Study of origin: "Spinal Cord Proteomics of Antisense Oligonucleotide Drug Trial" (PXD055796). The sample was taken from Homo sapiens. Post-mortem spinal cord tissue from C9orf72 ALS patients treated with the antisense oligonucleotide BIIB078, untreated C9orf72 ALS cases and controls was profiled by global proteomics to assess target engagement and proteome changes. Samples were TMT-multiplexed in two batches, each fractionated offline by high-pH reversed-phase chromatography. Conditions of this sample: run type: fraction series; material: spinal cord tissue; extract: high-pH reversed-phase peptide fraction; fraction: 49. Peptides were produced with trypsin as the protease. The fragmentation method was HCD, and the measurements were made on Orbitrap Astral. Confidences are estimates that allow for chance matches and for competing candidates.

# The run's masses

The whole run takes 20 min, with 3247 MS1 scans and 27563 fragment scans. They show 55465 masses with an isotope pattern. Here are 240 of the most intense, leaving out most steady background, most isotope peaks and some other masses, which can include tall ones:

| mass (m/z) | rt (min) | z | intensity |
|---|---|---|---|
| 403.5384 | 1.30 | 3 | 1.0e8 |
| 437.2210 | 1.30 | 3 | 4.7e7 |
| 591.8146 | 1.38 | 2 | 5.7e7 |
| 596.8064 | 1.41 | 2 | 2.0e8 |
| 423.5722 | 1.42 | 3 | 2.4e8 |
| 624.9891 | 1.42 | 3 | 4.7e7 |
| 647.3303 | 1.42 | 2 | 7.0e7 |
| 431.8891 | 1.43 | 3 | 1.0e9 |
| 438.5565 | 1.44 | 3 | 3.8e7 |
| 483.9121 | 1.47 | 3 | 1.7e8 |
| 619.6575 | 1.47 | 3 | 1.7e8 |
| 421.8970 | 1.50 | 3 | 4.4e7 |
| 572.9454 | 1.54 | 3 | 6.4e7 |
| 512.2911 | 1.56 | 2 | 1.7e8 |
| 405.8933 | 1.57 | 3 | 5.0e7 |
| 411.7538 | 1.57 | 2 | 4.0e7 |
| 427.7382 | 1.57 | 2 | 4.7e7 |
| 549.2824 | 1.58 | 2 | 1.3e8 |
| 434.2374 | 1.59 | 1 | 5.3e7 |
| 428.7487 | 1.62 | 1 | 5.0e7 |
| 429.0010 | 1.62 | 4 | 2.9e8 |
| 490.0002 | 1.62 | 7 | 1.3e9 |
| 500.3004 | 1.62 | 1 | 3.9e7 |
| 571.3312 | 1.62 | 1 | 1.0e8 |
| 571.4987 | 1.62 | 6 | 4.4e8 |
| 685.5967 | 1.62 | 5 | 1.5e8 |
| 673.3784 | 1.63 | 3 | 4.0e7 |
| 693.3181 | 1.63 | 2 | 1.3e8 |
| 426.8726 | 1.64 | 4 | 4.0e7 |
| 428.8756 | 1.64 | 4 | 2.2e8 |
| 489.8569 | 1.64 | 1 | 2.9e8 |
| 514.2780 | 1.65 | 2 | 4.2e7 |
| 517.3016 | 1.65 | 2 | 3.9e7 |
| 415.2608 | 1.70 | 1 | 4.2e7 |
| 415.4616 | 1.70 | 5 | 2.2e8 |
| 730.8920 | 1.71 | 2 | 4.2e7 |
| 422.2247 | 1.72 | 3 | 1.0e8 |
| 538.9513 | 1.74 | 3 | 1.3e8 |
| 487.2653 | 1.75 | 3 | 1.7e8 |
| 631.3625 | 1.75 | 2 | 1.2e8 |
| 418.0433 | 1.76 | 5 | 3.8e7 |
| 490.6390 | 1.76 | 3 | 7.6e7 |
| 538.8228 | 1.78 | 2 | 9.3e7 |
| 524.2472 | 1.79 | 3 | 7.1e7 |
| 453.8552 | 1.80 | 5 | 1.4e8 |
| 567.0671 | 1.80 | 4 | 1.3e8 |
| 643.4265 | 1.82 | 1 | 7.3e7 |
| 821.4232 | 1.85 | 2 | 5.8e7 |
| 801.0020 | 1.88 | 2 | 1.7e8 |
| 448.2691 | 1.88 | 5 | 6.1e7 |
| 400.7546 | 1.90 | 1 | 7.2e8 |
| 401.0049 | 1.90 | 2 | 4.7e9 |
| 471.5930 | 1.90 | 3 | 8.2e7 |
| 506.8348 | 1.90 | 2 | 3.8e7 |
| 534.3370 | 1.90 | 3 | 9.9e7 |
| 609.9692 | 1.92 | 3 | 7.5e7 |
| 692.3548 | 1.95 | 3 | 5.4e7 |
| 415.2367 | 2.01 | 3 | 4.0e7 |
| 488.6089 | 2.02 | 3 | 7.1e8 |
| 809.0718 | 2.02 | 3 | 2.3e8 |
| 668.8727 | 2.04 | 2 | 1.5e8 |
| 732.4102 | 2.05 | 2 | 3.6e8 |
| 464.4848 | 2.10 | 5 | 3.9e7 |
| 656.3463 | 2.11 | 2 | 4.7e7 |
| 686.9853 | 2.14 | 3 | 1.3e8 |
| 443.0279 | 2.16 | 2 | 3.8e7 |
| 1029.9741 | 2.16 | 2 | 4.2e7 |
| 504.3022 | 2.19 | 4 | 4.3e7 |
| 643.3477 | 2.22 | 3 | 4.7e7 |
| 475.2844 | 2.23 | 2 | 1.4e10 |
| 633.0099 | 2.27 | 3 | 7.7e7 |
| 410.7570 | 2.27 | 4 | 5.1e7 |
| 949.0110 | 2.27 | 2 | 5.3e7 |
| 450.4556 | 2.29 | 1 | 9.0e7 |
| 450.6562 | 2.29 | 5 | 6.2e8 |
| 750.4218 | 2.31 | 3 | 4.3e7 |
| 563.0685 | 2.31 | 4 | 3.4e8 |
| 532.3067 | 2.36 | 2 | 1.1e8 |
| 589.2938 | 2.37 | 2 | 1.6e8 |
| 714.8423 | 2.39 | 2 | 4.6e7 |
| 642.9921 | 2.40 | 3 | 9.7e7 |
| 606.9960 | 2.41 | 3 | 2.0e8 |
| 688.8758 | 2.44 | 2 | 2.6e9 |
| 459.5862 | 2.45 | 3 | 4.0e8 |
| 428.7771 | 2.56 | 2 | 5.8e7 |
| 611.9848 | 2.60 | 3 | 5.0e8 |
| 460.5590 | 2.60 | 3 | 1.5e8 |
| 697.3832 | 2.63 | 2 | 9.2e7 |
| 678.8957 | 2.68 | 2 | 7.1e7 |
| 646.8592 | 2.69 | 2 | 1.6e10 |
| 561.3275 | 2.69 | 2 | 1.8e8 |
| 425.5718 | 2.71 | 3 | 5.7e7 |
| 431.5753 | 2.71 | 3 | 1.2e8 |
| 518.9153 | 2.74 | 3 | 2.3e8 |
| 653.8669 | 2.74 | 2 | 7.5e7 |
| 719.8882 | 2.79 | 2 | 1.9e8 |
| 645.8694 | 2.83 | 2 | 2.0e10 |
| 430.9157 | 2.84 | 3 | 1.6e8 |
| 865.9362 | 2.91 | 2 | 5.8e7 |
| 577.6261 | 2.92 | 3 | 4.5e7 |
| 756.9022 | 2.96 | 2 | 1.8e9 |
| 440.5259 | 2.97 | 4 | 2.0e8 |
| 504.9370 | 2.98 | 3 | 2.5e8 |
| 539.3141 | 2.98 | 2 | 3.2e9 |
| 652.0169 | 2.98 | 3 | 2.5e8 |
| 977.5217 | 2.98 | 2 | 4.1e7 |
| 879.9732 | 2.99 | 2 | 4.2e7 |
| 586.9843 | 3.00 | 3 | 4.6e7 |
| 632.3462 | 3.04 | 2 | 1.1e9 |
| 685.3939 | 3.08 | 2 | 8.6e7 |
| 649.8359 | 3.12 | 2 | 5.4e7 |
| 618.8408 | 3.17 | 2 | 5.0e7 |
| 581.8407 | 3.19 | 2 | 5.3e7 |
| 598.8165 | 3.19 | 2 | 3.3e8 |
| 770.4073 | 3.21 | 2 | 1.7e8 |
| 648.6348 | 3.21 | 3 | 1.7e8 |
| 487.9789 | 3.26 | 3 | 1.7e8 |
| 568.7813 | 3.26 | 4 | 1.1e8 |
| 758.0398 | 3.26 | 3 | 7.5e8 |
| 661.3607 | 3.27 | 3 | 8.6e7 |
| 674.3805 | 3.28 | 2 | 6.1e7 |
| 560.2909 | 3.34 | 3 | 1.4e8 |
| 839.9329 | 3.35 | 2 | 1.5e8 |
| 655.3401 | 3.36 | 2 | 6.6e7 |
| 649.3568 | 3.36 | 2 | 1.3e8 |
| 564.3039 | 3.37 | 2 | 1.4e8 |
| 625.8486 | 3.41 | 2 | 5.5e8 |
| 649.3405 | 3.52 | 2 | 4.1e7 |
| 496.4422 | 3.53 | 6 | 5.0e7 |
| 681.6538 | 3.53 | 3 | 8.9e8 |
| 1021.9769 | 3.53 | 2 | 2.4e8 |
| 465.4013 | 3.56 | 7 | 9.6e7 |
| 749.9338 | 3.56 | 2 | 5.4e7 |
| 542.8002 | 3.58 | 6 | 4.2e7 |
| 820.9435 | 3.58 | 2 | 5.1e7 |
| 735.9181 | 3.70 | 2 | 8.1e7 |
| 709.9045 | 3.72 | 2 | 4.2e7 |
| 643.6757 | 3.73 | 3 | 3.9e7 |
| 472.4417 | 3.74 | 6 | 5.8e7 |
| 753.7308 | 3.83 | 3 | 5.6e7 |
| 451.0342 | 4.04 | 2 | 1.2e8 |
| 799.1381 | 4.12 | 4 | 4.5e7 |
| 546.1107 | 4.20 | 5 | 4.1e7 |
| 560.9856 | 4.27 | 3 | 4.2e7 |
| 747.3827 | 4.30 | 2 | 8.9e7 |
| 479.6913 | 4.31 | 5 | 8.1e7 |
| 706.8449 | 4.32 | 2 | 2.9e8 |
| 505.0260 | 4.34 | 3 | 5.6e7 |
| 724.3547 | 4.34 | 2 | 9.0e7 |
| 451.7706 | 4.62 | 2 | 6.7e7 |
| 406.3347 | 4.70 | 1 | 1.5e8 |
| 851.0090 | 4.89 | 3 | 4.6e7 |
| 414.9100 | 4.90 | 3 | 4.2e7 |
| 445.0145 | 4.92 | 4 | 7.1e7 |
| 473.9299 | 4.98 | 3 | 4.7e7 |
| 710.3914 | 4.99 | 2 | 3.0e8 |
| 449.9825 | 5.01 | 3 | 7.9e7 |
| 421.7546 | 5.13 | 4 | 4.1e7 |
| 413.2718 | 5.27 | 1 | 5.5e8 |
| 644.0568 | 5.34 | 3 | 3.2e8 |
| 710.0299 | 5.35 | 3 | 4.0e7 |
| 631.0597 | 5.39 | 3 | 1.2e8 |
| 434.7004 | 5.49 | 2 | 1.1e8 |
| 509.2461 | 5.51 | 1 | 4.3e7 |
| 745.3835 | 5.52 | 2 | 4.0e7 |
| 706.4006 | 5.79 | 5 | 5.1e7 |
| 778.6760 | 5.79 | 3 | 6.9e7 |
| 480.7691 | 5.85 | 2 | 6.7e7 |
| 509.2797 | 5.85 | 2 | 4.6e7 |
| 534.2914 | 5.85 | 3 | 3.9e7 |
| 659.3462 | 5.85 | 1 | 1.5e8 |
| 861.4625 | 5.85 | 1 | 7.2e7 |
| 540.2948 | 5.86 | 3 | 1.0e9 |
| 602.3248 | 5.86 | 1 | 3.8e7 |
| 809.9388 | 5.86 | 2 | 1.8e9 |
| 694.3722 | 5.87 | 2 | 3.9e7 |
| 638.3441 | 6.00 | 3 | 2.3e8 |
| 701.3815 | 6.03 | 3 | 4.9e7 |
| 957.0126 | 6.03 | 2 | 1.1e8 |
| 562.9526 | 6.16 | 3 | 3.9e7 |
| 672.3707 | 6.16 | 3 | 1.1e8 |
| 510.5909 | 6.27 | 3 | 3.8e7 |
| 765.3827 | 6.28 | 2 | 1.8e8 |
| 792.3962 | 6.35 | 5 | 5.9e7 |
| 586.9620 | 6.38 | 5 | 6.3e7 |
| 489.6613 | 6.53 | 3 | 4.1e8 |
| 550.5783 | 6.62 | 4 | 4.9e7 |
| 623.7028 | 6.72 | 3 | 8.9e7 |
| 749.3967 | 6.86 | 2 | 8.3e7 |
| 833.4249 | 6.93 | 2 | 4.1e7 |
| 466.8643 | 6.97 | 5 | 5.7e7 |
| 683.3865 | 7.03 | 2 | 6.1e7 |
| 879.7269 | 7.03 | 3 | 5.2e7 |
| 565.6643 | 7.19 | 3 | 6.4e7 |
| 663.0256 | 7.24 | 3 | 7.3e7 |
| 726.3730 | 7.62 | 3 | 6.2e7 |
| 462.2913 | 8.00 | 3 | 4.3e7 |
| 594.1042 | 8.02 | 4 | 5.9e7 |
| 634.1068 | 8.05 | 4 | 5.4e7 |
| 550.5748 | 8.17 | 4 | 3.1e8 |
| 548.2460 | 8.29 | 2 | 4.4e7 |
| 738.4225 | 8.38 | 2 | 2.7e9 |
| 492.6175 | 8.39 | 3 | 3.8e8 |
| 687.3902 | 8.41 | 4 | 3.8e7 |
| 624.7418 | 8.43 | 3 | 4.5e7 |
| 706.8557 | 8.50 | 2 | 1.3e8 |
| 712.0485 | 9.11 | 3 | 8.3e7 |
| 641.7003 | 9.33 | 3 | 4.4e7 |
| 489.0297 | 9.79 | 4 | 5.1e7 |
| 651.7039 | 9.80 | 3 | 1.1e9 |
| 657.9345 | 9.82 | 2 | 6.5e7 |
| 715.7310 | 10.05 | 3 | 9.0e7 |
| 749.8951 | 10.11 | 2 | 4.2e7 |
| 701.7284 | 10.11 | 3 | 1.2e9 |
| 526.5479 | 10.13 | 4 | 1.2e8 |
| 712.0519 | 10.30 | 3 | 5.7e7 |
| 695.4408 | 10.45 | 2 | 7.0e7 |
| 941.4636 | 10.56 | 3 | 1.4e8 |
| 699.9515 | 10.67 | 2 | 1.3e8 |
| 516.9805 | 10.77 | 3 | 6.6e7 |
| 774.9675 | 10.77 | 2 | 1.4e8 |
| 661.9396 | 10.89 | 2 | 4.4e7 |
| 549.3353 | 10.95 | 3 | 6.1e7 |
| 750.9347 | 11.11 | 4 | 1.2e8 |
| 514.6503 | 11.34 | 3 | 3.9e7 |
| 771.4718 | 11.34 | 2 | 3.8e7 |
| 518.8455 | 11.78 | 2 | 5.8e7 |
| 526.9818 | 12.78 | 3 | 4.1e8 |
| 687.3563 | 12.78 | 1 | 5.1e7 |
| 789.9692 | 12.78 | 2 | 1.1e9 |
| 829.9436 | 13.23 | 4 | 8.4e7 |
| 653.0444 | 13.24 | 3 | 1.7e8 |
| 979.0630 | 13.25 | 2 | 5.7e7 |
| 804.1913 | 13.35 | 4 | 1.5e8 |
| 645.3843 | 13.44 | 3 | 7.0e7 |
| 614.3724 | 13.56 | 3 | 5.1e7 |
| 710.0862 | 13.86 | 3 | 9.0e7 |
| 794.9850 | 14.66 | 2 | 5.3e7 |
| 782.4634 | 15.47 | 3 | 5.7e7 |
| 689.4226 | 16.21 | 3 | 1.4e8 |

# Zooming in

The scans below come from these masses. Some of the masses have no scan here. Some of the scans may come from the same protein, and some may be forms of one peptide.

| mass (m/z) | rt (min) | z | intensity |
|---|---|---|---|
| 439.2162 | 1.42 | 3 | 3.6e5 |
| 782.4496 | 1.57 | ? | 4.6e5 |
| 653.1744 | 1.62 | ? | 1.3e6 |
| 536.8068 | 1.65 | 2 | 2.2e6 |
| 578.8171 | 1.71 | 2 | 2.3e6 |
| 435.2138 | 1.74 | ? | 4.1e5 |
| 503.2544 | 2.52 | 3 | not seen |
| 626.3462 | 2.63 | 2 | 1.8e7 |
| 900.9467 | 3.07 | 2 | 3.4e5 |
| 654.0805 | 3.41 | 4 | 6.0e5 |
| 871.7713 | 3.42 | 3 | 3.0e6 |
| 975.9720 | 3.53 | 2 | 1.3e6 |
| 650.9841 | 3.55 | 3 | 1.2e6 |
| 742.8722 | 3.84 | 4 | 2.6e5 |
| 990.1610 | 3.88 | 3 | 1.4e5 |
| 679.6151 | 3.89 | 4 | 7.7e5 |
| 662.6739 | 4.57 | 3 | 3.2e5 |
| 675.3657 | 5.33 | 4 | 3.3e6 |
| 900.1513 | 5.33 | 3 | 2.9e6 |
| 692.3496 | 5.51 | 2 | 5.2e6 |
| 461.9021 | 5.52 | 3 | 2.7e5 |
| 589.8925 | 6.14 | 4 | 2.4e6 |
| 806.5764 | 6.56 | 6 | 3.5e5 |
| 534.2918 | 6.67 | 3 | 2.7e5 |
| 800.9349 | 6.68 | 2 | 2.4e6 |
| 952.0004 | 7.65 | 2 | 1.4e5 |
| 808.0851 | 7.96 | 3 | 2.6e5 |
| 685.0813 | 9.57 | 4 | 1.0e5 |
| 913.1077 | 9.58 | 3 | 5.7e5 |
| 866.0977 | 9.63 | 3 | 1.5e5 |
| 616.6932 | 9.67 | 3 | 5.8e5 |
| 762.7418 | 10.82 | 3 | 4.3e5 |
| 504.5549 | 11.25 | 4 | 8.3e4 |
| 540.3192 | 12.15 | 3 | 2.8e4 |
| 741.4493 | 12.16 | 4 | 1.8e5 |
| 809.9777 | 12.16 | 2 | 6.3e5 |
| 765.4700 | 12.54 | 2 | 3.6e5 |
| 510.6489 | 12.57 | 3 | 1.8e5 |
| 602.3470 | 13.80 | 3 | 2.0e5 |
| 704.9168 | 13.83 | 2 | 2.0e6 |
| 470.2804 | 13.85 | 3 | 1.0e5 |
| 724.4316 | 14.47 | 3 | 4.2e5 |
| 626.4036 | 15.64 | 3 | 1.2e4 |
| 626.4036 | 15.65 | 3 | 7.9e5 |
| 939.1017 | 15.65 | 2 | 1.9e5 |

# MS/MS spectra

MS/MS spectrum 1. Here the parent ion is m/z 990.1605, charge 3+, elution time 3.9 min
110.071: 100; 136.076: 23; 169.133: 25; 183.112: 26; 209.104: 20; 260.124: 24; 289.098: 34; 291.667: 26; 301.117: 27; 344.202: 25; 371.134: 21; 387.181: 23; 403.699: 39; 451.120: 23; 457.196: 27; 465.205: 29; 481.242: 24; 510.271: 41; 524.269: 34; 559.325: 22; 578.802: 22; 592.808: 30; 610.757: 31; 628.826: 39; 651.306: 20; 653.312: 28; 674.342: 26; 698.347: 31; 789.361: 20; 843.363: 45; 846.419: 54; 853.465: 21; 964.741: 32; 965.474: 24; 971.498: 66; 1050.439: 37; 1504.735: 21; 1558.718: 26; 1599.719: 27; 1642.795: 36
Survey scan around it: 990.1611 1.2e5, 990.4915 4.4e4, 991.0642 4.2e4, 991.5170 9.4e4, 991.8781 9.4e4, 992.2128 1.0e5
Peptide matches:
1. (tmtpro)-RDDDGALHAAC(cam)QVQPSATLDAAQPR with an M+1 precursor [50%]
Interpreted peaks:
403.699,b4^2+
524.269,b7^2+
592.808,b8^2+
853.465,y8-H2O
559.325,b2-NH3
674.342,b3-NH3
789.361,b4-NH3
260.124,internal SAT
110.071,immonium H

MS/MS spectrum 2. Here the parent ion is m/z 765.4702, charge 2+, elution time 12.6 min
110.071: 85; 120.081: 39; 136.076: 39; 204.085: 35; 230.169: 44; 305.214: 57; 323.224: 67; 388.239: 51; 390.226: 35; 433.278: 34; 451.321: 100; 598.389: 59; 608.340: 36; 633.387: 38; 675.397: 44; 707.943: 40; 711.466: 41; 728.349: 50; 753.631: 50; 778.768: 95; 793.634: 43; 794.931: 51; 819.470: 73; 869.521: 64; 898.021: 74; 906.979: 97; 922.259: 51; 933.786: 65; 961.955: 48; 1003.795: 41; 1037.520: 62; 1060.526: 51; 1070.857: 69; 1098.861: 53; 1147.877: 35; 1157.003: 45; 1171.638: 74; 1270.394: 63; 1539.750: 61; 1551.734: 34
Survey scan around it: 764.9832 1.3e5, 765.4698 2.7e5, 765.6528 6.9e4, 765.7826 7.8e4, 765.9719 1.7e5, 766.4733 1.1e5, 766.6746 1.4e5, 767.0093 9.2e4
Peptide matches:
1. (tmtpro)-AGSLWLFK(tmtpro) [99%]
Interpreted peaks:
451.321,y1
598.389,y2
711.466,y3
433.278,b2
633.387,b4
819.470,b5
120.081,immonium F
305.214,cleaved tag

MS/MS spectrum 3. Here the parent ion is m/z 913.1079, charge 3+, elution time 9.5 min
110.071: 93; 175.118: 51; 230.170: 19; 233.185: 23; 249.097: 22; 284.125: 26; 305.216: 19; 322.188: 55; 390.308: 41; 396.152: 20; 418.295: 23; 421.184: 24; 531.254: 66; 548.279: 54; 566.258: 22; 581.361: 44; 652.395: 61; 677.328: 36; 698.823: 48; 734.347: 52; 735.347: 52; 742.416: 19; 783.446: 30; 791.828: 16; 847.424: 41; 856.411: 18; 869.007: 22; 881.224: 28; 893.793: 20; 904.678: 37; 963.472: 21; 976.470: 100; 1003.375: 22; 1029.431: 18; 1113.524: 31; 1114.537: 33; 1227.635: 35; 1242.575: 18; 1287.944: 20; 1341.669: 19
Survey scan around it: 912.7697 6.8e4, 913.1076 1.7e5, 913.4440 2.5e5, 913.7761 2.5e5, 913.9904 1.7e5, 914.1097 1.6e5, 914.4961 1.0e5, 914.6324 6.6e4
Peptide matches:
1. (tmtpro)-IYAMEISDNPGEHELGEPEFR [99%]
Interpreted peaks:
175.118,y1
322.188,y2
548.279,y4
677.328,y5
734.347,y6
847.424,y7
976.470,y8
1113.524,y9
1242.575,y10
698.823,y12^2+
418.295,b1
581.361,b2
652.395,b3
783.446,b4
1227.635,b8
1341.669,b9
531.254,y4-NH3
390.308,a1
284.125,internal PGE
396.152,internal EHE
421.184,internal PGEH
110.071,immonium H
305.216,cleaved tag
1114.537,y9 M+1

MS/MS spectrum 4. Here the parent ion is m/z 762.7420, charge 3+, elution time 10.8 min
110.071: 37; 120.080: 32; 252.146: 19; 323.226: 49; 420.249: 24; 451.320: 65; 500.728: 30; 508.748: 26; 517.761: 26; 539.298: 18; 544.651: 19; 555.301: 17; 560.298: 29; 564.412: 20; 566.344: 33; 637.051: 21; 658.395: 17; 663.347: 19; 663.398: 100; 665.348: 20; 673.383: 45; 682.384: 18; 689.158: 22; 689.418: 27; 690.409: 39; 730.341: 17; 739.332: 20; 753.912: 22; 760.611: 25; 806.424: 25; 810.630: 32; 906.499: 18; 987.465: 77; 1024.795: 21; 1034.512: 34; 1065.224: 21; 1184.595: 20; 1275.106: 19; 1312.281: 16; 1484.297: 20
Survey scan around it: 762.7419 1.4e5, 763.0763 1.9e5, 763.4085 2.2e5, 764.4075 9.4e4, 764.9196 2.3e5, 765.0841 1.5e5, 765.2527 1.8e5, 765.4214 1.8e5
Peptide matches:
1. (tmtpro)-DR(cit)INDDLISEFPDK(tmtpro) [40%]
Interpreted peaks:
451.320,y1
566.344,y2
663.398,y3
420.249,b1
690.409,b3
1034.512,b6
517.761,b6^2+
560.298,b2-NH3
673.383,b3-NH3
508.748,b6-H2O^2+
665.348,b9-H2O^2+
120.080,immonium F

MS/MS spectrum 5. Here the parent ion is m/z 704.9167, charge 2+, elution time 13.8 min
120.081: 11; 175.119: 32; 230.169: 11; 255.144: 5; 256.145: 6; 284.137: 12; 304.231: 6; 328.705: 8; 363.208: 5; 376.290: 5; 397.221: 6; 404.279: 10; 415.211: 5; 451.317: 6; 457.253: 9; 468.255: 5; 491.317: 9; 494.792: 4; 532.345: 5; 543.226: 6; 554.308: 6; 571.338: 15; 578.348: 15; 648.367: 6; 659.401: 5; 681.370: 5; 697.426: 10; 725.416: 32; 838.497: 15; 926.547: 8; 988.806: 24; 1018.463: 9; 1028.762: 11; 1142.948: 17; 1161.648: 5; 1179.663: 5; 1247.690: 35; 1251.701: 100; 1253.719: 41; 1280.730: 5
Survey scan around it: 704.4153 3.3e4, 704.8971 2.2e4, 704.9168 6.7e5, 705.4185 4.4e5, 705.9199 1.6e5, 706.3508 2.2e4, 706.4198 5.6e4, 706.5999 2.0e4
Peptide matches:
1. (tmtpro)-VSSFLPWIR [99%]
Interpreted peaks:
175.119,y1
571.338,y4
404.279,b1
491.317,b2
578.348,b3
725.416,b4
838.497,b5
457.253,y3-NH3
554.308,y4-NH3
376.290,a1
397.221,internal LPW
120.081,immonium F

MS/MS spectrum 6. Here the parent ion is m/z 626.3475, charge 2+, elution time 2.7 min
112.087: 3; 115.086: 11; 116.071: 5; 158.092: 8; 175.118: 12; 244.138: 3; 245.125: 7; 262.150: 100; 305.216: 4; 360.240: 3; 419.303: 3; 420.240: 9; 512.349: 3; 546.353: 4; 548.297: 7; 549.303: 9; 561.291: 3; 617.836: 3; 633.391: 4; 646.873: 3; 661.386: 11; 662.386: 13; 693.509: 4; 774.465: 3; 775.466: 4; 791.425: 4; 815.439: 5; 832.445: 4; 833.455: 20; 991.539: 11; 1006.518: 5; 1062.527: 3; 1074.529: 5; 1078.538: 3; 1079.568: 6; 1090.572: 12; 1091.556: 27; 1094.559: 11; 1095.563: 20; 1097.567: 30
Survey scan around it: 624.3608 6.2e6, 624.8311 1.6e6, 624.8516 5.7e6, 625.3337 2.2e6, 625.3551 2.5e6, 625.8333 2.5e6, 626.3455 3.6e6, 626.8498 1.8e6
Peptide matches:
1. (tmtpro)-DQILTDSR [99%]
Interpreted peaks:
175.118,y1
262.150,y2
832.445,y7
420.240,b1
548.297,b2
661.386,b3
774.465,b4
158.092,y1-NH3
244.138,y2-H2O
245.125,y2-NH3
633.391,a3
617.836,parent-NH3^2+
112.087,immonium R-NH3
305.216,cleaved tag

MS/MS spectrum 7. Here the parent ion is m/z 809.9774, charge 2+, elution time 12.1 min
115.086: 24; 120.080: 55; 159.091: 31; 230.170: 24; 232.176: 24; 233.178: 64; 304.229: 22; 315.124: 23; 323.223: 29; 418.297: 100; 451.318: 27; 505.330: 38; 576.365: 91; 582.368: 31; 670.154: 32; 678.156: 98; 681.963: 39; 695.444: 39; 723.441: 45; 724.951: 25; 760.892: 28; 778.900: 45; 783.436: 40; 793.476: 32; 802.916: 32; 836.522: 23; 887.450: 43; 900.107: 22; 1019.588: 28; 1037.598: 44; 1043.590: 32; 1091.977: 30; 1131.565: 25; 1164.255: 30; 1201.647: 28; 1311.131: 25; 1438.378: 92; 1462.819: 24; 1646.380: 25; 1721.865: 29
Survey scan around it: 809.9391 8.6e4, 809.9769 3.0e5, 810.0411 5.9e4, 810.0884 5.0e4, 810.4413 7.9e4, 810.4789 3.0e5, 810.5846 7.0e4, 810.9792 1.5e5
Peptide matches:
1. (tmtpro)-LSAFLSNMK(tmtpro) [99%]
Interpreted peaks:
451.318,y1
582.368,y2
783.436,y4
1043.590,y6
1201.647,y8
418.297,b1
505.330,b2
576.365,b3
723.441,b4
836.522,b5
1037.598,b7
1019.588,b7-H2O
695.444,a4
120.080,immonium F

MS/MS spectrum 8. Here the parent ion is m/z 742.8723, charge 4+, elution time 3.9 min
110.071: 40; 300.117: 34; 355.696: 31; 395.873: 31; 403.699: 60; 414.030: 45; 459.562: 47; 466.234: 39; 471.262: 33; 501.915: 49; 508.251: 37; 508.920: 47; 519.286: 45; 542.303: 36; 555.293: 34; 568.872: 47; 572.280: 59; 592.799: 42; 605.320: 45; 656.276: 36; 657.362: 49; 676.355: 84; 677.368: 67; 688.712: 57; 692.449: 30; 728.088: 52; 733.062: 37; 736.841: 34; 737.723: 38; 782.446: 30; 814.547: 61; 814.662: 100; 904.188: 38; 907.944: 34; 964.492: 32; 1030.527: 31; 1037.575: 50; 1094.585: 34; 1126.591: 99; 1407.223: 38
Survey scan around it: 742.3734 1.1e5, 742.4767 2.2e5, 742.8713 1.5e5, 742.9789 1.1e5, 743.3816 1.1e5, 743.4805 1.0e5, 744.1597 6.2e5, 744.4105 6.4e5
Peptide matches:
1. (tmtpro)-RDDDGALHAAC(cam)QVQPSATLDAAQPR with an M+1 precursor [75%]
Interpreted peaks:
471.262,y4
542.303,y5
1126.591,y11
677.368,y13^2+
403.699,b4^2+
592.799,b8^2+
555.293,y11-NH3^2+
1030.527,b7-NH3
110.071,immonium H

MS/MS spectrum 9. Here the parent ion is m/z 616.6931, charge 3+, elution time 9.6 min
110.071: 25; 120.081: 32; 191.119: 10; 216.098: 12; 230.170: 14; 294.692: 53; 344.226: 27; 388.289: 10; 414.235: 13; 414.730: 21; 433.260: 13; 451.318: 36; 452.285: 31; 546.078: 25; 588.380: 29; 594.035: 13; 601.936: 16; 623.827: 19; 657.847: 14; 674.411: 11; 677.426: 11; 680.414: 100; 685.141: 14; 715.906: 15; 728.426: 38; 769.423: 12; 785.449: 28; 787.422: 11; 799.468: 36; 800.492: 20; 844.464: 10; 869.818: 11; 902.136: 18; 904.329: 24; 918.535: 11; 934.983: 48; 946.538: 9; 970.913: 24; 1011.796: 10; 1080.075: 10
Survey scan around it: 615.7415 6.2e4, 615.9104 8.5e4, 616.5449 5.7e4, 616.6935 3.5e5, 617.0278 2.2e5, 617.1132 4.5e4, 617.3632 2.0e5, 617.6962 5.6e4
Peptide matches:
1. (tmtpro)-FYLAFQSVHK(tmtpro) [99%]
Interpreted peaks:
451.318,y1
588.380,y2
294.692,y2^2+
344.226,y3^2+
452.285,b1
728.426,b3
799.468,b4
946.538,b5
918.535,a5
110.071,immonium H
120.081,immonium F

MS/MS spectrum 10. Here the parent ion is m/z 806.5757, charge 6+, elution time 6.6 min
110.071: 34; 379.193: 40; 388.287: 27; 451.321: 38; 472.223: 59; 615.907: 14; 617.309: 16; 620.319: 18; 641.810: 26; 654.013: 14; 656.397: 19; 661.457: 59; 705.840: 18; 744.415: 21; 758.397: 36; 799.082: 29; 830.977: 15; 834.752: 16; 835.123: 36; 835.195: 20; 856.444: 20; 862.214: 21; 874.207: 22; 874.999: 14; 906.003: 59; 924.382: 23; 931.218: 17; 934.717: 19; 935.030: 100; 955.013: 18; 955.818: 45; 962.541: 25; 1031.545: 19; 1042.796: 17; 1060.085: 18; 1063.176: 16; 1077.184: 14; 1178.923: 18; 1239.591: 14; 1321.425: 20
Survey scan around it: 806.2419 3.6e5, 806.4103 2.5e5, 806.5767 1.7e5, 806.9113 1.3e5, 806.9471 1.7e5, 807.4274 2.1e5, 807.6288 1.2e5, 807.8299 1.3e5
Peptide matches:
1. (tmtpro)-EDAHADPEIQPMK(tmtpro)EDDGTFGEYSDAEDHK(tmtpro)PLK(tmtpro) with an M+3 precursor [90%]
Interpreted peaks:
451.321,y1
661.457,y3
615.907,y5^2+
830.977,y9^2+
620.319,b3
379.193,b4^2+
472.223,b6^2+
641.810,b9^2+
705.840,b10^2+
110.071,immonium H

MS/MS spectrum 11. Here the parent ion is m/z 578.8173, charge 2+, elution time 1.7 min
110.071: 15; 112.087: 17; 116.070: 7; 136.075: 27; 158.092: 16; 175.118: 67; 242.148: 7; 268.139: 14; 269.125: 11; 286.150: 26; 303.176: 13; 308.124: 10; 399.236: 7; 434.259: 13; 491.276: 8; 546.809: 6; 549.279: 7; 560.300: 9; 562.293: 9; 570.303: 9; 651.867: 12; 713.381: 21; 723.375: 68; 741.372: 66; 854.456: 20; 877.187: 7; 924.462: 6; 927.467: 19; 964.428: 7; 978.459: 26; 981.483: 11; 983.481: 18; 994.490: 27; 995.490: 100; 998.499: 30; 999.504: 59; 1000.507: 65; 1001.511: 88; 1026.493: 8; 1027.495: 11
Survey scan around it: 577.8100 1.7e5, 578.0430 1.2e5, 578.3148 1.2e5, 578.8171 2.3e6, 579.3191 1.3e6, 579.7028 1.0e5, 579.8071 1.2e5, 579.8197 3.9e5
Peptide matches:
1. (tmtpro)-EGSYIQR [75%]
Interpreted peaks:
175.118,y1
303.176,y2
723.375,y6
434.259,b1
491.276,b2
741.372,b4
854.456,b5
158.092,y1-NH3
286.150,y2-NH3
399.236,y3-NH3
562.293,y4-NH3
560.300,b3-H2O
713.381,a4
570.303,parent-NH3^2+
308.124,internal GSY
112.087,immonium R-NH3
136.075,immonium Y

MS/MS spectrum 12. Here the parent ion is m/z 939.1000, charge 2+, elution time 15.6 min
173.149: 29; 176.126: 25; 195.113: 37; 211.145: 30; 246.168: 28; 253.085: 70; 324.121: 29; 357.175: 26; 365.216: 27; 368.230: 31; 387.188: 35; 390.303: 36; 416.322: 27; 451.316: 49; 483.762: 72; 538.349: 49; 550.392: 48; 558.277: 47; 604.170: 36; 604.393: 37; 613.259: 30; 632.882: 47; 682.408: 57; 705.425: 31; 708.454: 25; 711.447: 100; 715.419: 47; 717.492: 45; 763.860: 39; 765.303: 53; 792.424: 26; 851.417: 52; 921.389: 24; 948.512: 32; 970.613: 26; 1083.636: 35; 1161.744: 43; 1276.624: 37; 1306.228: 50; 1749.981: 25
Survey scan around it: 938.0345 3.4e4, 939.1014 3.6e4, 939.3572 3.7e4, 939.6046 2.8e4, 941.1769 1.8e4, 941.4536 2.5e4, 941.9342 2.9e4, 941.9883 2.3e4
Peptide matches:
1. (tmtpro)-LVSIPELLSAVK(tmtpro) [90%]
Interpreted peaks:
451.316,y1
550.392,y2
708.454,y4
604.393,b3
717.492,b4
390.303,a1

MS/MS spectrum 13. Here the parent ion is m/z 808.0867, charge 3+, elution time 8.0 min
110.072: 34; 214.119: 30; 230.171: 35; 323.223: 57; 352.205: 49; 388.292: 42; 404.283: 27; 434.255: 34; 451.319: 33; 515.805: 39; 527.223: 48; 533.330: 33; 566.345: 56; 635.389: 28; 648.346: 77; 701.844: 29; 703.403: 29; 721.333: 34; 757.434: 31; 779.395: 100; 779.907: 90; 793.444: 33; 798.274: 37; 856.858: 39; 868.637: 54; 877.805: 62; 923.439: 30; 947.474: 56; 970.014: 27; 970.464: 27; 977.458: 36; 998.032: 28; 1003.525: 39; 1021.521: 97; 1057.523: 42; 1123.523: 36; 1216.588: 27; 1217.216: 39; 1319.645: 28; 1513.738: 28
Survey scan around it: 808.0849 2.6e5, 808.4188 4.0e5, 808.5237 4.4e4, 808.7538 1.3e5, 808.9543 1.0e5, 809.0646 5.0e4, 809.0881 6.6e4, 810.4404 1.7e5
Peptide matches:
1. (tmtpro)-EVDMIEVNLQDEHDK(tmtpro) [99%]
Interpreted peaks:
451.319,y1
566.345,y2
703.403,y3
352.205,y3^2+
947.474,y5
434.255,b1
533.330,b2
648.346,b3
779.395,b4
1021.521,b6
1057.523,y6-H2O
1513.738,y10-NH3
977.458,b14-H2O^2+
214.119,internal VN
110.072,immonium H

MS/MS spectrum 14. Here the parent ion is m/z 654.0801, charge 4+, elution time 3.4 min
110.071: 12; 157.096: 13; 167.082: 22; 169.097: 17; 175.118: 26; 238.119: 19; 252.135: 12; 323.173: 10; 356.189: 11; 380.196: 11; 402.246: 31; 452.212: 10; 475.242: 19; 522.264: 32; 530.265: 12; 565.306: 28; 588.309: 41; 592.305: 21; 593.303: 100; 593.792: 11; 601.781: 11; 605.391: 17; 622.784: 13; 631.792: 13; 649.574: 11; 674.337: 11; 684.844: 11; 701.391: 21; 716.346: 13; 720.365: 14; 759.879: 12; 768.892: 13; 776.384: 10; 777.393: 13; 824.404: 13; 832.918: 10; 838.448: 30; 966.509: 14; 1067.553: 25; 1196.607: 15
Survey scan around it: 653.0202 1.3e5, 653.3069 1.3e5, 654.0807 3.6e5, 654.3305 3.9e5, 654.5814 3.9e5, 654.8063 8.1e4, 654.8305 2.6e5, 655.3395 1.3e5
Peptide matches:
1. (tmtpro)-C(cam)GAPSATQPATAETQHIADQVR [99%]
Interpreted peaks:
175.118,y1
402.246,y3
588.309,y5
701.391,y6
838.448,y7
966.509,y8
1067.553,y9
1196.607,y10
684.844,y12^2+
720.365,y13^2+
768.892,y14^2+
832.918,y15^2+
674.337,y19^3+
522.264,b2
593.303,b3
777.393,b5
475.242,y8-NH3^2+
759.879,y14-H2O^2+
824.404,y15-NH3^2+
565.306,a3
649.574,parent-H2O^4+
169.097,internal AP
110.071,immonium H

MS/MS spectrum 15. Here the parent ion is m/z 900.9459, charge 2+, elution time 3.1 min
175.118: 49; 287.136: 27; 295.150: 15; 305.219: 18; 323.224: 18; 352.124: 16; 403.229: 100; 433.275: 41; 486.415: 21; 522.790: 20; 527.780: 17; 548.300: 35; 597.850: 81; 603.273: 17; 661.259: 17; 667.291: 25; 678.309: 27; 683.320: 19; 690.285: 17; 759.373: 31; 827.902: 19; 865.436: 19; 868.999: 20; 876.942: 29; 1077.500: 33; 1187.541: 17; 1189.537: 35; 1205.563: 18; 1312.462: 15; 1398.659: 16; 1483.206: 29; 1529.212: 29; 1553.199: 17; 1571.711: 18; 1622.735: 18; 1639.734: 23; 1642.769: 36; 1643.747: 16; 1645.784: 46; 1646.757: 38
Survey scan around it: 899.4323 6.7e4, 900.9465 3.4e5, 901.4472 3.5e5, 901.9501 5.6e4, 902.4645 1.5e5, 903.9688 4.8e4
Peptide matches:
1. (tmtpro)-QYQGSGGVAMDVER [90%]
Interpreted peaks:
175.118,y1
403.229,y3
1077.500,y11
1205.563,y12
603.273,y12^2+
433.275,b1
1398.659,b11
287.136,y2-NH3
1187.541,y12-H2O

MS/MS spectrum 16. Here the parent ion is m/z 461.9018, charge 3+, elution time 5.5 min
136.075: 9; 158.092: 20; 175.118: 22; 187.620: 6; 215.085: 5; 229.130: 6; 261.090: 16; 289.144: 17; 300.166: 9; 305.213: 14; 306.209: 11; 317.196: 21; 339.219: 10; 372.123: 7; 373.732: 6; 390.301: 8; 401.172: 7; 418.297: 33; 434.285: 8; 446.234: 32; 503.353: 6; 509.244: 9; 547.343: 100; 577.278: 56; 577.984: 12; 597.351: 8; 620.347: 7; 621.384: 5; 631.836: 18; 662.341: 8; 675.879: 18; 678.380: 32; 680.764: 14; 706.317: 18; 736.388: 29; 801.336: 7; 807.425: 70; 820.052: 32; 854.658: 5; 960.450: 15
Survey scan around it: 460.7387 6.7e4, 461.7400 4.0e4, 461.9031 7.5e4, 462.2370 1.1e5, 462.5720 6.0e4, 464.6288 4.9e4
Peptide matches:
1. (tmtpro)-LEMEMEAAR [99%]
Interpreted peaks:
175.118,y1
317.196,y3
446.234,y4
577.278,y5
289.144,y5^2+
706.317,y6
418.297,b1
547.343,b2
678.380,b3
807.425,b4
158.092,y1-NH3
229.130,y2-NH3
300.166,y3-NH3
390.301,a1
261.090,internal EM
305.213,cleaved tag

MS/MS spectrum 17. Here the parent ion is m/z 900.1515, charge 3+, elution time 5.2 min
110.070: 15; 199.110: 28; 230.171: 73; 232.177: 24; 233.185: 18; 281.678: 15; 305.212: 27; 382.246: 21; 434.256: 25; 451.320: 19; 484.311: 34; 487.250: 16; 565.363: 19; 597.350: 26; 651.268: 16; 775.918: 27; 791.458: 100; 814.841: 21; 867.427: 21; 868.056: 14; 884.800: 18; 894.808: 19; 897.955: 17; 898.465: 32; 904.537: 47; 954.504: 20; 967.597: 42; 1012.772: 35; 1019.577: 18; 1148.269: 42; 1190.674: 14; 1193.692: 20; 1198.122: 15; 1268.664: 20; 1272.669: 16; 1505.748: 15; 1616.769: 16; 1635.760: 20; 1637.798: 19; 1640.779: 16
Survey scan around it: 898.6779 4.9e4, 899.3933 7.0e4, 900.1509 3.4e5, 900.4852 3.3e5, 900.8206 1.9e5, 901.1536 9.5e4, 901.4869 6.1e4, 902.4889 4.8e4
Peptide matches:
1. (tmtpro)-ETK(tmtpro)PEPMEEDLPENK(tmtpro) [99%]
Interpreted peaks:
451.320,y1
565.363,y2
791.458,y4
904.537,y5
1019.577,y6
1505.748,y10
434.256,b1
967.597,b3
484.311,b3^2+
1193.692,b5
597.350,b5^2+
775.918,b8^2+
897.955,b10^2+
954.504,b11^2+
1616.769,y11-H2O
305.212,cleaved tag

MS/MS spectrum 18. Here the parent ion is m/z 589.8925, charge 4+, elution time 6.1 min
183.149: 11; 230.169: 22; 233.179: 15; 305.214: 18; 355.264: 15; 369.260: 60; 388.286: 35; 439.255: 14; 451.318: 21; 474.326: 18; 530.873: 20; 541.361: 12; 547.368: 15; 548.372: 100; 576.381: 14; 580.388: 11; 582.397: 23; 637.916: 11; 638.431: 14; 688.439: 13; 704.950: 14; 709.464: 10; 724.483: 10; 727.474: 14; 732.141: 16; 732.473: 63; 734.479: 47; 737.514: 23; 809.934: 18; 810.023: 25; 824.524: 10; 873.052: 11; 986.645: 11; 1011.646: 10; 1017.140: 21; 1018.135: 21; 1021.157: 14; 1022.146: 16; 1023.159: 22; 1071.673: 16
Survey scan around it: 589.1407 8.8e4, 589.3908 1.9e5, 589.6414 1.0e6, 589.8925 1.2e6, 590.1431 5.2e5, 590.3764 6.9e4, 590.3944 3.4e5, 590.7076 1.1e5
Peptide matches:
1. (tmtpro)-K(tmtpro)PILDVTK(tmtpro)PK(tmtpro) with an M+1 precursor [99%]
Interpreted peaks:
451.318,y1
548.372,y2
541.361,y4^2+
704.950,y7^2+
810.023,y9^2+
737.514,b1
369.260,b1^2+
474.326,b3^2+
530.873,b4^2+
637.916,b6^2+
688.439,b7^2+
439.255,internal PILD
305.214,cleaved tag

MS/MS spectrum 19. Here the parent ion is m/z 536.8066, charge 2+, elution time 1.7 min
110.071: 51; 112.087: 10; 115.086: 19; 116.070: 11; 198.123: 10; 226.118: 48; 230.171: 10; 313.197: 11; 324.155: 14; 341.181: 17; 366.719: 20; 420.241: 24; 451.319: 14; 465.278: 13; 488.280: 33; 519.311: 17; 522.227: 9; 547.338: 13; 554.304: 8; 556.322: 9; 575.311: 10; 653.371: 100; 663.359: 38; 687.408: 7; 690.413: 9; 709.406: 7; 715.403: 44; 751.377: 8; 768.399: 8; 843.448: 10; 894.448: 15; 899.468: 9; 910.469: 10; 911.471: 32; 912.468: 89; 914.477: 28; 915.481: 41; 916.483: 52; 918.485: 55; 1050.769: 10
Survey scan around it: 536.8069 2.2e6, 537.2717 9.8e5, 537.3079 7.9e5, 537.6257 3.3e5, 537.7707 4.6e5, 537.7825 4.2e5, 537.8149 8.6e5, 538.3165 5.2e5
Peptide matches:
1. (tmtpro)-DVGRPQP [85%]
Interpreted peaks:
116.070,y1
341.181,y3
554.304,y5
653.371,y6
420.241,b1
519.311,b2
366.719,b4^2+
226.118,y2-H2O
324.155,y3-NH3
715.403,b4-NH3
313.197,internal VGR
112.087,immonium R-NH3

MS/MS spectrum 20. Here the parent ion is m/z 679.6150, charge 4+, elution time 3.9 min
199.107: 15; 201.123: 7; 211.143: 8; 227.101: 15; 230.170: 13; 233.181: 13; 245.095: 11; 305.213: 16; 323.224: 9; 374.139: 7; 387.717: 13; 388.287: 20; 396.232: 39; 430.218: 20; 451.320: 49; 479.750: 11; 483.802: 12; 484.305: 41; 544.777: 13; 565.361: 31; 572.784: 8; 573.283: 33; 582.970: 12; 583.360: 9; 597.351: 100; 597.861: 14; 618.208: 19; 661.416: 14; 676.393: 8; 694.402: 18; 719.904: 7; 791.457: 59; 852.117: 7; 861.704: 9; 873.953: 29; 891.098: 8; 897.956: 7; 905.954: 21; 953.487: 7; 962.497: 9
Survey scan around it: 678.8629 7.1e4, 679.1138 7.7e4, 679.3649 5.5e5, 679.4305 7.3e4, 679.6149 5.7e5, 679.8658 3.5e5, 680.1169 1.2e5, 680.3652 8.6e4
Peptide matches:
1. (tmtpro)-ETK(tmtpro)PEPM(ox)EEDLPENK(tmtpro) with an M+1 precursor [75%]
2. (tmtpro)-ETK(tmtpro)PEP(ox)MEEDLPENK(tmtpro) with an M+1 precursor [20%]
The site of the modification is ambiguous.
Interpreted peaks, taking the likeliest candidate:
451.320,y1
565.361,y2
694.402,y3
791.457,y4
396.232,y4^2+
484.305,b3^2+
597.351,b5^2+
905.954,b10^2+
962.497,b11^2+
676.393,y3-H2O
387.717,y4-NH3^2+
953.487,b11-H2O^2+
199.107,internal PE-CO
211.143,internal LP
227.101,internal PE
245.095,internal PM(ox)
374.139,internal EPM(ox)
618.208,internal PM(ox)EED
305.213,cleaved tag

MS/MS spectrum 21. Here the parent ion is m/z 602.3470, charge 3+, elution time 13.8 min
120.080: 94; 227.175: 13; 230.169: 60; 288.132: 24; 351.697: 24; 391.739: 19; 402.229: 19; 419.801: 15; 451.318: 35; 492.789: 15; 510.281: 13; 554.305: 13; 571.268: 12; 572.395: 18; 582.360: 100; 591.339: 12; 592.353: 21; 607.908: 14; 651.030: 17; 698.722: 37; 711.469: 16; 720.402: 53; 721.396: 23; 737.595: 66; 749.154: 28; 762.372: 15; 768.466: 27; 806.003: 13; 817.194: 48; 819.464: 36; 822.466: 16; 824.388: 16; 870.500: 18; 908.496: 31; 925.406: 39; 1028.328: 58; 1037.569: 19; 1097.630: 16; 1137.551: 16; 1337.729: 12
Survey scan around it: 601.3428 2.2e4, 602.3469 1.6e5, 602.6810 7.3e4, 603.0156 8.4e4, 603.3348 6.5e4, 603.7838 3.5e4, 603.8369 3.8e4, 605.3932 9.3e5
Peptide matches:
1. (tmtpro)-WTQVFASVMK(tmtpro) [99%]
Interpreted peaks:
451.318,y1
582.360,y2
768.466,y4
592.353,b2
720.402,b3
819.464,b4
1037.569,b6
822.466,y5-NH3
120.080,immonium F

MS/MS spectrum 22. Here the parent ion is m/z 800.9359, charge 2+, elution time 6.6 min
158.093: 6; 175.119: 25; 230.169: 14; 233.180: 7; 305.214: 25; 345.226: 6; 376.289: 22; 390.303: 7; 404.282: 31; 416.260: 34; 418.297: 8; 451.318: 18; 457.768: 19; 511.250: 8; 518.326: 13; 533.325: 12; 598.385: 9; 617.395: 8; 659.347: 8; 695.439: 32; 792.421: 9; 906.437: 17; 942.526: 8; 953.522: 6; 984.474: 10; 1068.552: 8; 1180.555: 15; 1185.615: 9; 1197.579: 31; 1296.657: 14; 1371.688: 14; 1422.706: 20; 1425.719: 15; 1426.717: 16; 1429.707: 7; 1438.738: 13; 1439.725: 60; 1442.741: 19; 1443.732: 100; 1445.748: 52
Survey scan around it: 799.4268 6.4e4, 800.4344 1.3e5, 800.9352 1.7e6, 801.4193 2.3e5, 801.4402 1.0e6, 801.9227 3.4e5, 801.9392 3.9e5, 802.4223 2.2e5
Peptide matches:
1. (tmtpro)-IDDEEPFK(tmtpro) [99%]
Interpreted peaks:
451.318,y1
598.385,y2
695.439,y3
953.522,y5
1068.552,y6
418.297,b1
533.325,b2
906.437,b5
390.303,a1
792.421,parent-NH3^2+
305.214,cleaved tag

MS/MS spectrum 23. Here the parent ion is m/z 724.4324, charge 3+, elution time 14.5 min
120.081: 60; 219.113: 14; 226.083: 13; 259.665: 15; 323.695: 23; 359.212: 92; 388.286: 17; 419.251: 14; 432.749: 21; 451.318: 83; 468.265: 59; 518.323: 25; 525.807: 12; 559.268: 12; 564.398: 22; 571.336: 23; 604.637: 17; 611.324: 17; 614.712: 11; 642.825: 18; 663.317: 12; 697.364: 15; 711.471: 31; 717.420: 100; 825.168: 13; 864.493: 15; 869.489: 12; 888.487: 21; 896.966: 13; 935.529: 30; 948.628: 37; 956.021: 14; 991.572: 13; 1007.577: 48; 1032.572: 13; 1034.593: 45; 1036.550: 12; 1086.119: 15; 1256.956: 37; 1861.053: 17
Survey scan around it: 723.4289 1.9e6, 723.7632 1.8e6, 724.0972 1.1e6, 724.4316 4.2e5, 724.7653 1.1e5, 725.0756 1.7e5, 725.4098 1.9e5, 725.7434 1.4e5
Peptide matches:
1. (tmtpro)-NVQAFAVLQNAFLK(tmtpro) [99%]
Interpreted peaks:
451.318,y1
564.398,y2
711.471,y3
419.251,b1
518.323,b2
717.420,b4
864.493,b5
935.529,b6
1034.593,b7
1007.577,y6-NH3
219.113,internal AF
120.081,immonium F

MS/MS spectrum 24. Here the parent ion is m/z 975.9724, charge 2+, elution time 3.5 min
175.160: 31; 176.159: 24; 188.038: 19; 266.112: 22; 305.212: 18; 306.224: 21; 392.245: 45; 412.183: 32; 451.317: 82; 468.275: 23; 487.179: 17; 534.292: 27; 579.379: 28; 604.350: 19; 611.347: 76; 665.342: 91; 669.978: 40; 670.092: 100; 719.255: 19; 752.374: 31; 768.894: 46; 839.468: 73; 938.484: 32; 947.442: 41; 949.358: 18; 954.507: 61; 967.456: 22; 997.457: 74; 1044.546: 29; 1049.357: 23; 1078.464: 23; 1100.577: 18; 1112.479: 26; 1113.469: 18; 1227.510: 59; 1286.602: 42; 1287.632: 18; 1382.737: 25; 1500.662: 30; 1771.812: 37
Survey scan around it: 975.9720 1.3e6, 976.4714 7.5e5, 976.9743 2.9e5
Peptide matches:
1. (tmtpro)-SSADSNMDDIC(cam)K(tmtpro) [99%]
Interpreted peaks:
451.317,y1
611.347,y2
839.468,y4
1286.602,y8
392.245,b1
665.342,b4
752.374,b5
997.457,b7
1112.479,b8
1227.510,b9
967.456,parent-NH3^2+
305.212,cleaved tag

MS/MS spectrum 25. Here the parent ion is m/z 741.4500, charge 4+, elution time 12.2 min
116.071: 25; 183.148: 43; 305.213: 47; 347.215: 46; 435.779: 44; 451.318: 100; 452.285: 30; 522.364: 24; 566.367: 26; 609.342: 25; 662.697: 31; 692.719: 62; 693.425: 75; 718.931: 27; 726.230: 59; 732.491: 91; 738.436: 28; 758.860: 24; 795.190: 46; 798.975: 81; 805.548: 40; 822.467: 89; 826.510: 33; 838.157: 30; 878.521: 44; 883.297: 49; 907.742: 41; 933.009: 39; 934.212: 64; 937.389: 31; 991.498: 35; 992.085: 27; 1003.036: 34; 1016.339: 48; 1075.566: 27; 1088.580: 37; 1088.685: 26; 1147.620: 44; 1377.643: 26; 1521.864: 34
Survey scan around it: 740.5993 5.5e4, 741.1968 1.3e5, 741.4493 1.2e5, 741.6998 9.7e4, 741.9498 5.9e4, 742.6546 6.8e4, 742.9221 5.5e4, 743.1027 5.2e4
Peptide matches:
1. (tmtpro)-FLQEVNSLIQK(tmtpro)PSHPLAK(tmtpro) with an M+1 precursor [85%]
Interpreted peaks:
451.318,y1
522.364,y2
732.491,y4
452.285,b1
693.425,b3
822.467,b4
798.975,y9-NH3^2+
305.213,cleaved tag

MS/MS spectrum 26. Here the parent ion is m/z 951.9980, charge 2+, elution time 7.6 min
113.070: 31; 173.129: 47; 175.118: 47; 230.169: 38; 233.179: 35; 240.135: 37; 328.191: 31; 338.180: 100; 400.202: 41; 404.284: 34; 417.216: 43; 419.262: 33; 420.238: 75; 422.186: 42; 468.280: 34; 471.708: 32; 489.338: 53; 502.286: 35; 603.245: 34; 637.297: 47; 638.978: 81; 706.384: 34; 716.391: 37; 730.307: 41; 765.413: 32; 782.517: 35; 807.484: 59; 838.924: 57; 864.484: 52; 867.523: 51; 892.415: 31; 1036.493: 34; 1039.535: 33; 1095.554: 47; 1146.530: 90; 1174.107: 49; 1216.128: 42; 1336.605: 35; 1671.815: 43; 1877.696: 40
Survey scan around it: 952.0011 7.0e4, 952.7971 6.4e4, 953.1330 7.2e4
Peptide matches:
1. (tmtpro)-DSIGDEDPFTAK(tmtpro) [60%]
Interpreted peaks:
867.523,y5
420.238,b1
1036.493,b7

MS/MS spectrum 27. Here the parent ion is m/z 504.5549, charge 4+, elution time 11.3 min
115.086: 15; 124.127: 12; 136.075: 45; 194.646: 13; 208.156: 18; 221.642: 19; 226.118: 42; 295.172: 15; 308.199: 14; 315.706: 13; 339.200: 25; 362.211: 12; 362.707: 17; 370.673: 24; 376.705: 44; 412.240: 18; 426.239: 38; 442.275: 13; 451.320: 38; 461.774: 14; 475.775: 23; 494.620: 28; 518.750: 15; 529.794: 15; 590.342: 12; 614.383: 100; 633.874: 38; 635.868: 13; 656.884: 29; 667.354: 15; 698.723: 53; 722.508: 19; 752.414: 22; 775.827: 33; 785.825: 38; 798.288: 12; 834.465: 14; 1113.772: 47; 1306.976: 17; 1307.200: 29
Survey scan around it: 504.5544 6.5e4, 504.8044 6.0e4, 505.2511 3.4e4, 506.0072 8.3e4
Peptide matches:
1. (tmtpro)-HFYVVIPQIYK(tmtpro) [99%]
Interpreted peaks:
451.320,y1
614.383,y2
442.275,b1
221.642,b1^2+
295.172,b2^2+
752.414,b3
376.705,b3^2+
426.239,b4^2+
475.775,b5^2+
635.868,b8-H2O^2+
339.200,internal IPQ
136.075,immonium Y

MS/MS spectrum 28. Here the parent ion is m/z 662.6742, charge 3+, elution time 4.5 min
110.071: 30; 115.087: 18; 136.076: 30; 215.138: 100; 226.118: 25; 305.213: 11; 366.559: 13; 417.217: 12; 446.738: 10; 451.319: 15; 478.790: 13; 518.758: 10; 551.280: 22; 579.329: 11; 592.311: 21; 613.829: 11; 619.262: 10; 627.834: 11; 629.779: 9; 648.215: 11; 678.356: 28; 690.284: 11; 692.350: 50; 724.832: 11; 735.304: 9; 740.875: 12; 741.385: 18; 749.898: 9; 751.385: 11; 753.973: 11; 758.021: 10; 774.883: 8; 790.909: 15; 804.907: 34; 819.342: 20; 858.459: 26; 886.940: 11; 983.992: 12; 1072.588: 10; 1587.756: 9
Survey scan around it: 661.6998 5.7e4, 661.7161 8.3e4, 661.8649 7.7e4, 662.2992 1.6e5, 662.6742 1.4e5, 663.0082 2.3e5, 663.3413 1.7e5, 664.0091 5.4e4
Peptide matches:
1. (tmtpro)-MDERPIHAEPQYPV [99%]
Interpreted peaks:
215.138,y2
551.280,b2
592.311,b7^2+
627.834,b8^2+
692.350,b9^2+
740.875,b10^2+
804.907,b11^2+
518.758,y9-NH3^2+
226.118,internal PQ
110.071,immonium H
136.076,immonium Y
305.213,cleaved tag

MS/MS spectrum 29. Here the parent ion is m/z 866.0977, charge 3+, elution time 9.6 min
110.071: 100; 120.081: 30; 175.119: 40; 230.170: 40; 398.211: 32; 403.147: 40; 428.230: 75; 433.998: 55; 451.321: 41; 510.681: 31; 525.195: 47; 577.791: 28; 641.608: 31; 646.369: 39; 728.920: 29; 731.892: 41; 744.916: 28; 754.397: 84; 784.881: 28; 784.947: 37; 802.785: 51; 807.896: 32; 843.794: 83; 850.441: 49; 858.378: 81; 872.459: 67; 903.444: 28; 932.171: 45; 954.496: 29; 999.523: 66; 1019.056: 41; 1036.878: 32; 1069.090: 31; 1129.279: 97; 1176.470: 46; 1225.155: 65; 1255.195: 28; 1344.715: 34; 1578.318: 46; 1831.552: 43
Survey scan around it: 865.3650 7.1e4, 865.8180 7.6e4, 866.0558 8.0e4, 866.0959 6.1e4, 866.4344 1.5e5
Peptide matches:
1. (tmtpro)-SAYQTIDSAEAPADPFAVPEGR [60%]
Interpreted peaks:
175.119,y1
872.459,y8
754.397,b4
428.230,y8-NH3^2+
120.081,immonium F

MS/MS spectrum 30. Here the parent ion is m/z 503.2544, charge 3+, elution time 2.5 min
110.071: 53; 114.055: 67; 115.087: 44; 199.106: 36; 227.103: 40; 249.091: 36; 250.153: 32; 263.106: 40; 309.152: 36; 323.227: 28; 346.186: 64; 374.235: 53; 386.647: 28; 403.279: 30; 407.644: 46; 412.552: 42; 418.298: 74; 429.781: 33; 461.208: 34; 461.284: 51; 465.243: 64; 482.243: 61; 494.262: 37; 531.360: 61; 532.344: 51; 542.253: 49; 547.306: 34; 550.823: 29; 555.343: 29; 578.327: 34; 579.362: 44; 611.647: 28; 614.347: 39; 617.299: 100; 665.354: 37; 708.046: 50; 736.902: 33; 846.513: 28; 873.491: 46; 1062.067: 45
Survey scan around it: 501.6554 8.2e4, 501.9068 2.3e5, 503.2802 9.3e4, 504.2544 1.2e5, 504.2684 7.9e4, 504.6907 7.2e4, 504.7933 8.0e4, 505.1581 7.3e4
Peptide matches:
1. (tmtpro)-C(cam)ISPEGVN(deam)GNR [98%]
Interpreted peaks:
346.186,y3
461.208,y4
617.299,y6
309.152,y6^2+
465.243,b1
578.327,b2
665.354,b3

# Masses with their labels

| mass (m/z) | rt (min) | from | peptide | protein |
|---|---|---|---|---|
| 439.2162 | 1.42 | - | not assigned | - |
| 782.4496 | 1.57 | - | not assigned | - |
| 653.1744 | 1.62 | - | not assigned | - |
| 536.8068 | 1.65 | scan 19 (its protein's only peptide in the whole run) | (tmtpro)-DVGRPQP | TAGLN2 (rests on one peptide) |
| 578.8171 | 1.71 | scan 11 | (tmtpro)-EGSYIQR (uncertain) | USO1, if the peptide is right |
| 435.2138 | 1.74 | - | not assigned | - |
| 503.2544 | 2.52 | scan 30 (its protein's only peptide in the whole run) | (tmtpro)-C(cam)ISPEGVN(deam)GNR | DCLK2 (rests on one peptide) |
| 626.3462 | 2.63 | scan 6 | (tmtpro)-DQILTDSR | WASHC5 |
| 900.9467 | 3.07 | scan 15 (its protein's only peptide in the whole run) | (tmtpro)-QYQGSGGVAMDVER | TMEM222 (rests on one peptide) |
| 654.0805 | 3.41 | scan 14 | (tmtpro)-C(cam)GAPSATQPATAETQHIADQVR | CSTB |
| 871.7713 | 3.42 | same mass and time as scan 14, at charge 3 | (tmtpro)-C(cam)GAPSATQPATAETQHIADQVR | CSTB |
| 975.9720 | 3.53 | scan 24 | (tmtpro)-SSADSNMDDIC(cam)K(tmtpro) | WASHC5 |
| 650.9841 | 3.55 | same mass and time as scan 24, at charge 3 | (tmtpro)-SSADSNMDDIC(cam)K(tmtpro) | WASHC5 |
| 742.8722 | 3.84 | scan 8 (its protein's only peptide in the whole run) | (tmtpro)-RDDDGALHAAC(cam)QVQPSATLDAAQPR with an M+1 precursor (uncertain) | SOD3, if the peptide is right (rests on one peptide) |
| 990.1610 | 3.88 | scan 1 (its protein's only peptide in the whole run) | (tmtpro)-RDDDGALHAAC(cam)QVQPSATLDAAQPR with an M+1 precursor (uncertain) | SOD3, if the peptide is right (rests on one peptide) |
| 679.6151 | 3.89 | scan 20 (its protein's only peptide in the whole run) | (tmtpro)-ETK(tmtpro)PEPM(ox)EEDLPENK(tmtpro) with an M+1 precursor (site uncertain) | STIP1 (rests on one peptide) |
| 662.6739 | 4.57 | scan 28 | (tmtpro)-MDERPIHAEPQYPV | CDH2 |
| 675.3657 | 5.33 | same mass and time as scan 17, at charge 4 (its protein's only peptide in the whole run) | (tmtpro)-ETK(tmtpro)PEPMEEDLPENK(tmtpro) | STIP1 (rests on one peptide) |
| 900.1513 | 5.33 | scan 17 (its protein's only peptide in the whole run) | (tmtpro)-ETK(tmtpro)PEPMEEDLPENK(tmtpro) | STIP1 (rests on one peptide) |
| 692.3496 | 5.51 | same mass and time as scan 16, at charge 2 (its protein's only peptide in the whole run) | (tmtpro)-LEMEMEAAR | NONO (rests on one peptide) |
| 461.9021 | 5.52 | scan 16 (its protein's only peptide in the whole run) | (tmtpro)-LEMEMEAAR | NONO (rests on one peptide) |
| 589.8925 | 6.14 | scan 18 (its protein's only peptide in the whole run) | (tmtpro)-K(tmtpro)PILDVTK(tmtpro)PK(tmtpro) with an M+1 precursor | LZTFL1 (rests on one peptide) |
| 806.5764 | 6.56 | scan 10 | (tmtpro)-EDAHADPEIQPMK(tmtpro)EDDGTFGEYSDAEDHK(tmtpro)PLK(tmtpro) with an M+3 precursor | NRCAM |
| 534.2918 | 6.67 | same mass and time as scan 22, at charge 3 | (tmtpro)-IDDEEPFK(tmtpro) | ANK3 |
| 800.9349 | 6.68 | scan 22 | (tmtpro)-IDDEEPFK(tmtpro) | ANK3 |
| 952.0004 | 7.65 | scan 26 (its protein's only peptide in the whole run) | (tmtpro)-DSIGDEDPFTAK(tmtpro) (uncertain) | IFT122, if the peptide is right (rests on one peptide) |
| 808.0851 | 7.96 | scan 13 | (tmtpro)-EVDMIEVNLQDEHDK(tmtpro) | ANK3 |
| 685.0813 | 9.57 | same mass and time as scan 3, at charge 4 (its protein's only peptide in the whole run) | (tmtpro)-IYAMEISDNPGEHELGEPEFR | AEBP1 (rests on one peptide) |
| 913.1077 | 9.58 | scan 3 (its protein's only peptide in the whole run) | (tmtpro)-IYAMEISDNPGEHELGEPEFR | AEBP1 (rests on one peptide) |
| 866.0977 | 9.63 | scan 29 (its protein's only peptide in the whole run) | (tmtpro)-SAYQTIDSAEAPADPFAVPEGR (uncertain) | AGTRAP, if the peptide is right (rests on one peptide) |
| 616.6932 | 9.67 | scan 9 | (tmtpro)-FYLAFQSVHK(tmtpro) | WASHC5 |
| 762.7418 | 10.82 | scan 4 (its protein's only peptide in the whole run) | (tmtpro)-DR(cit)INDDLISEFPDK(tmtpro) (only a guess) | DLG1 (or a close relative), if the peptide is right (rests on one peptide) |
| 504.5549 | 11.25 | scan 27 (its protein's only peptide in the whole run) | (tmtpro)-HFYVVIPQIYK(tmtpro) | FNBP1L (rests on one peptide) |
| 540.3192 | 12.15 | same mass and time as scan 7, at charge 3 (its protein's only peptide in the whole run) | (tmtpro)-LSAFLSNMK(tmtpro) | FAAH (rests on one peptide) |
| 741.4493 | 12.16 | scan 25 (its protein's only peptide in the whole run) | (tmtpro)-FLQEVNSLIQK(tmtpro)PSHPLAK(tmtpro) with an M+1 precursor | HECTD4 (rests on one peptide) |
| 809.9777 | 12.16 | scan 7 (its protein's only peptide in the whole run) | (tmtpro)-LSAFLSNMK(tmtpro) | FAAH (rests on one peptide) |
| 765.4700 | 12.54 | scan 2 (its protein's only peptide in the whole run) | (tmtpro)-AGSLWLFK(tmtpro) | WDR77 (rests on one peptide) |
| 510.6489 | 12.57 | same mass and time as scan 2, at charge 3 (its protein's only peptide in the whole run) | (tmtpro)-AGSLWLFK(tmtpro) | WDR77 (rests on one peptide) |
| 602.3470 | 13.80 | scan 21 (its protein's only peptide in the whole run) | (tmtpro)-WTQVFASVMK(tmtpro) | TBC1D12 (rests on one peptide) |
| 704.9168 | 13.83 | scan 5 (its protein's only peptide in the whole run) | (tmtpro)-VSSFLPWIR | CTSG (rests on one peptide) |
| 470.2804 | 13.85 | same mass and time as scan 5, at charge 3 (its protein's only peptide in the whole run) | (tmtpro)-VSSFLPWIR | CTSG (rests on one peptide) |
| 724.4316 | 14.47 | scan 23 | (tmtpro)-NVQAFAVLQNAFLK(tmtpro) | WDFY3 |
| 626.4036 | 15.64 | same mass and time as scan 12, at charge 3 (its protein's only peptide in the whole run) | (tmtpro)-LVSIPELLSAVK(tmtpro) | USP24 (rests on one peptide) |
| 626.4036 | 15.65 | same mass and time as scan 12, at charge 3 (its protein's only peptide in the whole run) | (tmtpro)-LVSIPELLSAVK(tmtpro) | USP24 (rests on one peptide) |
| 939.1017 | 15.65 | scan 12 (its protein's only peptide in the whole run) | (tmtpro)-LVSIPELLSAVK(tmtpro) | USP24 (rests on one peptide) |

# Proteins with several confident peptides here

- Scans 6, 9 and 24: 3 peptides of WASH complex subunit 5 (WASHC5, Q12768). These scans cover residues 95-104, 177-188 and 397-404 of its 1159 residues.
- Scans 13 and 22: 2 peptides of Ankyrin-3 (ANK3, Q12955). These scans cover residues 1939-1946 and 3278-3292 of its 4377 residues.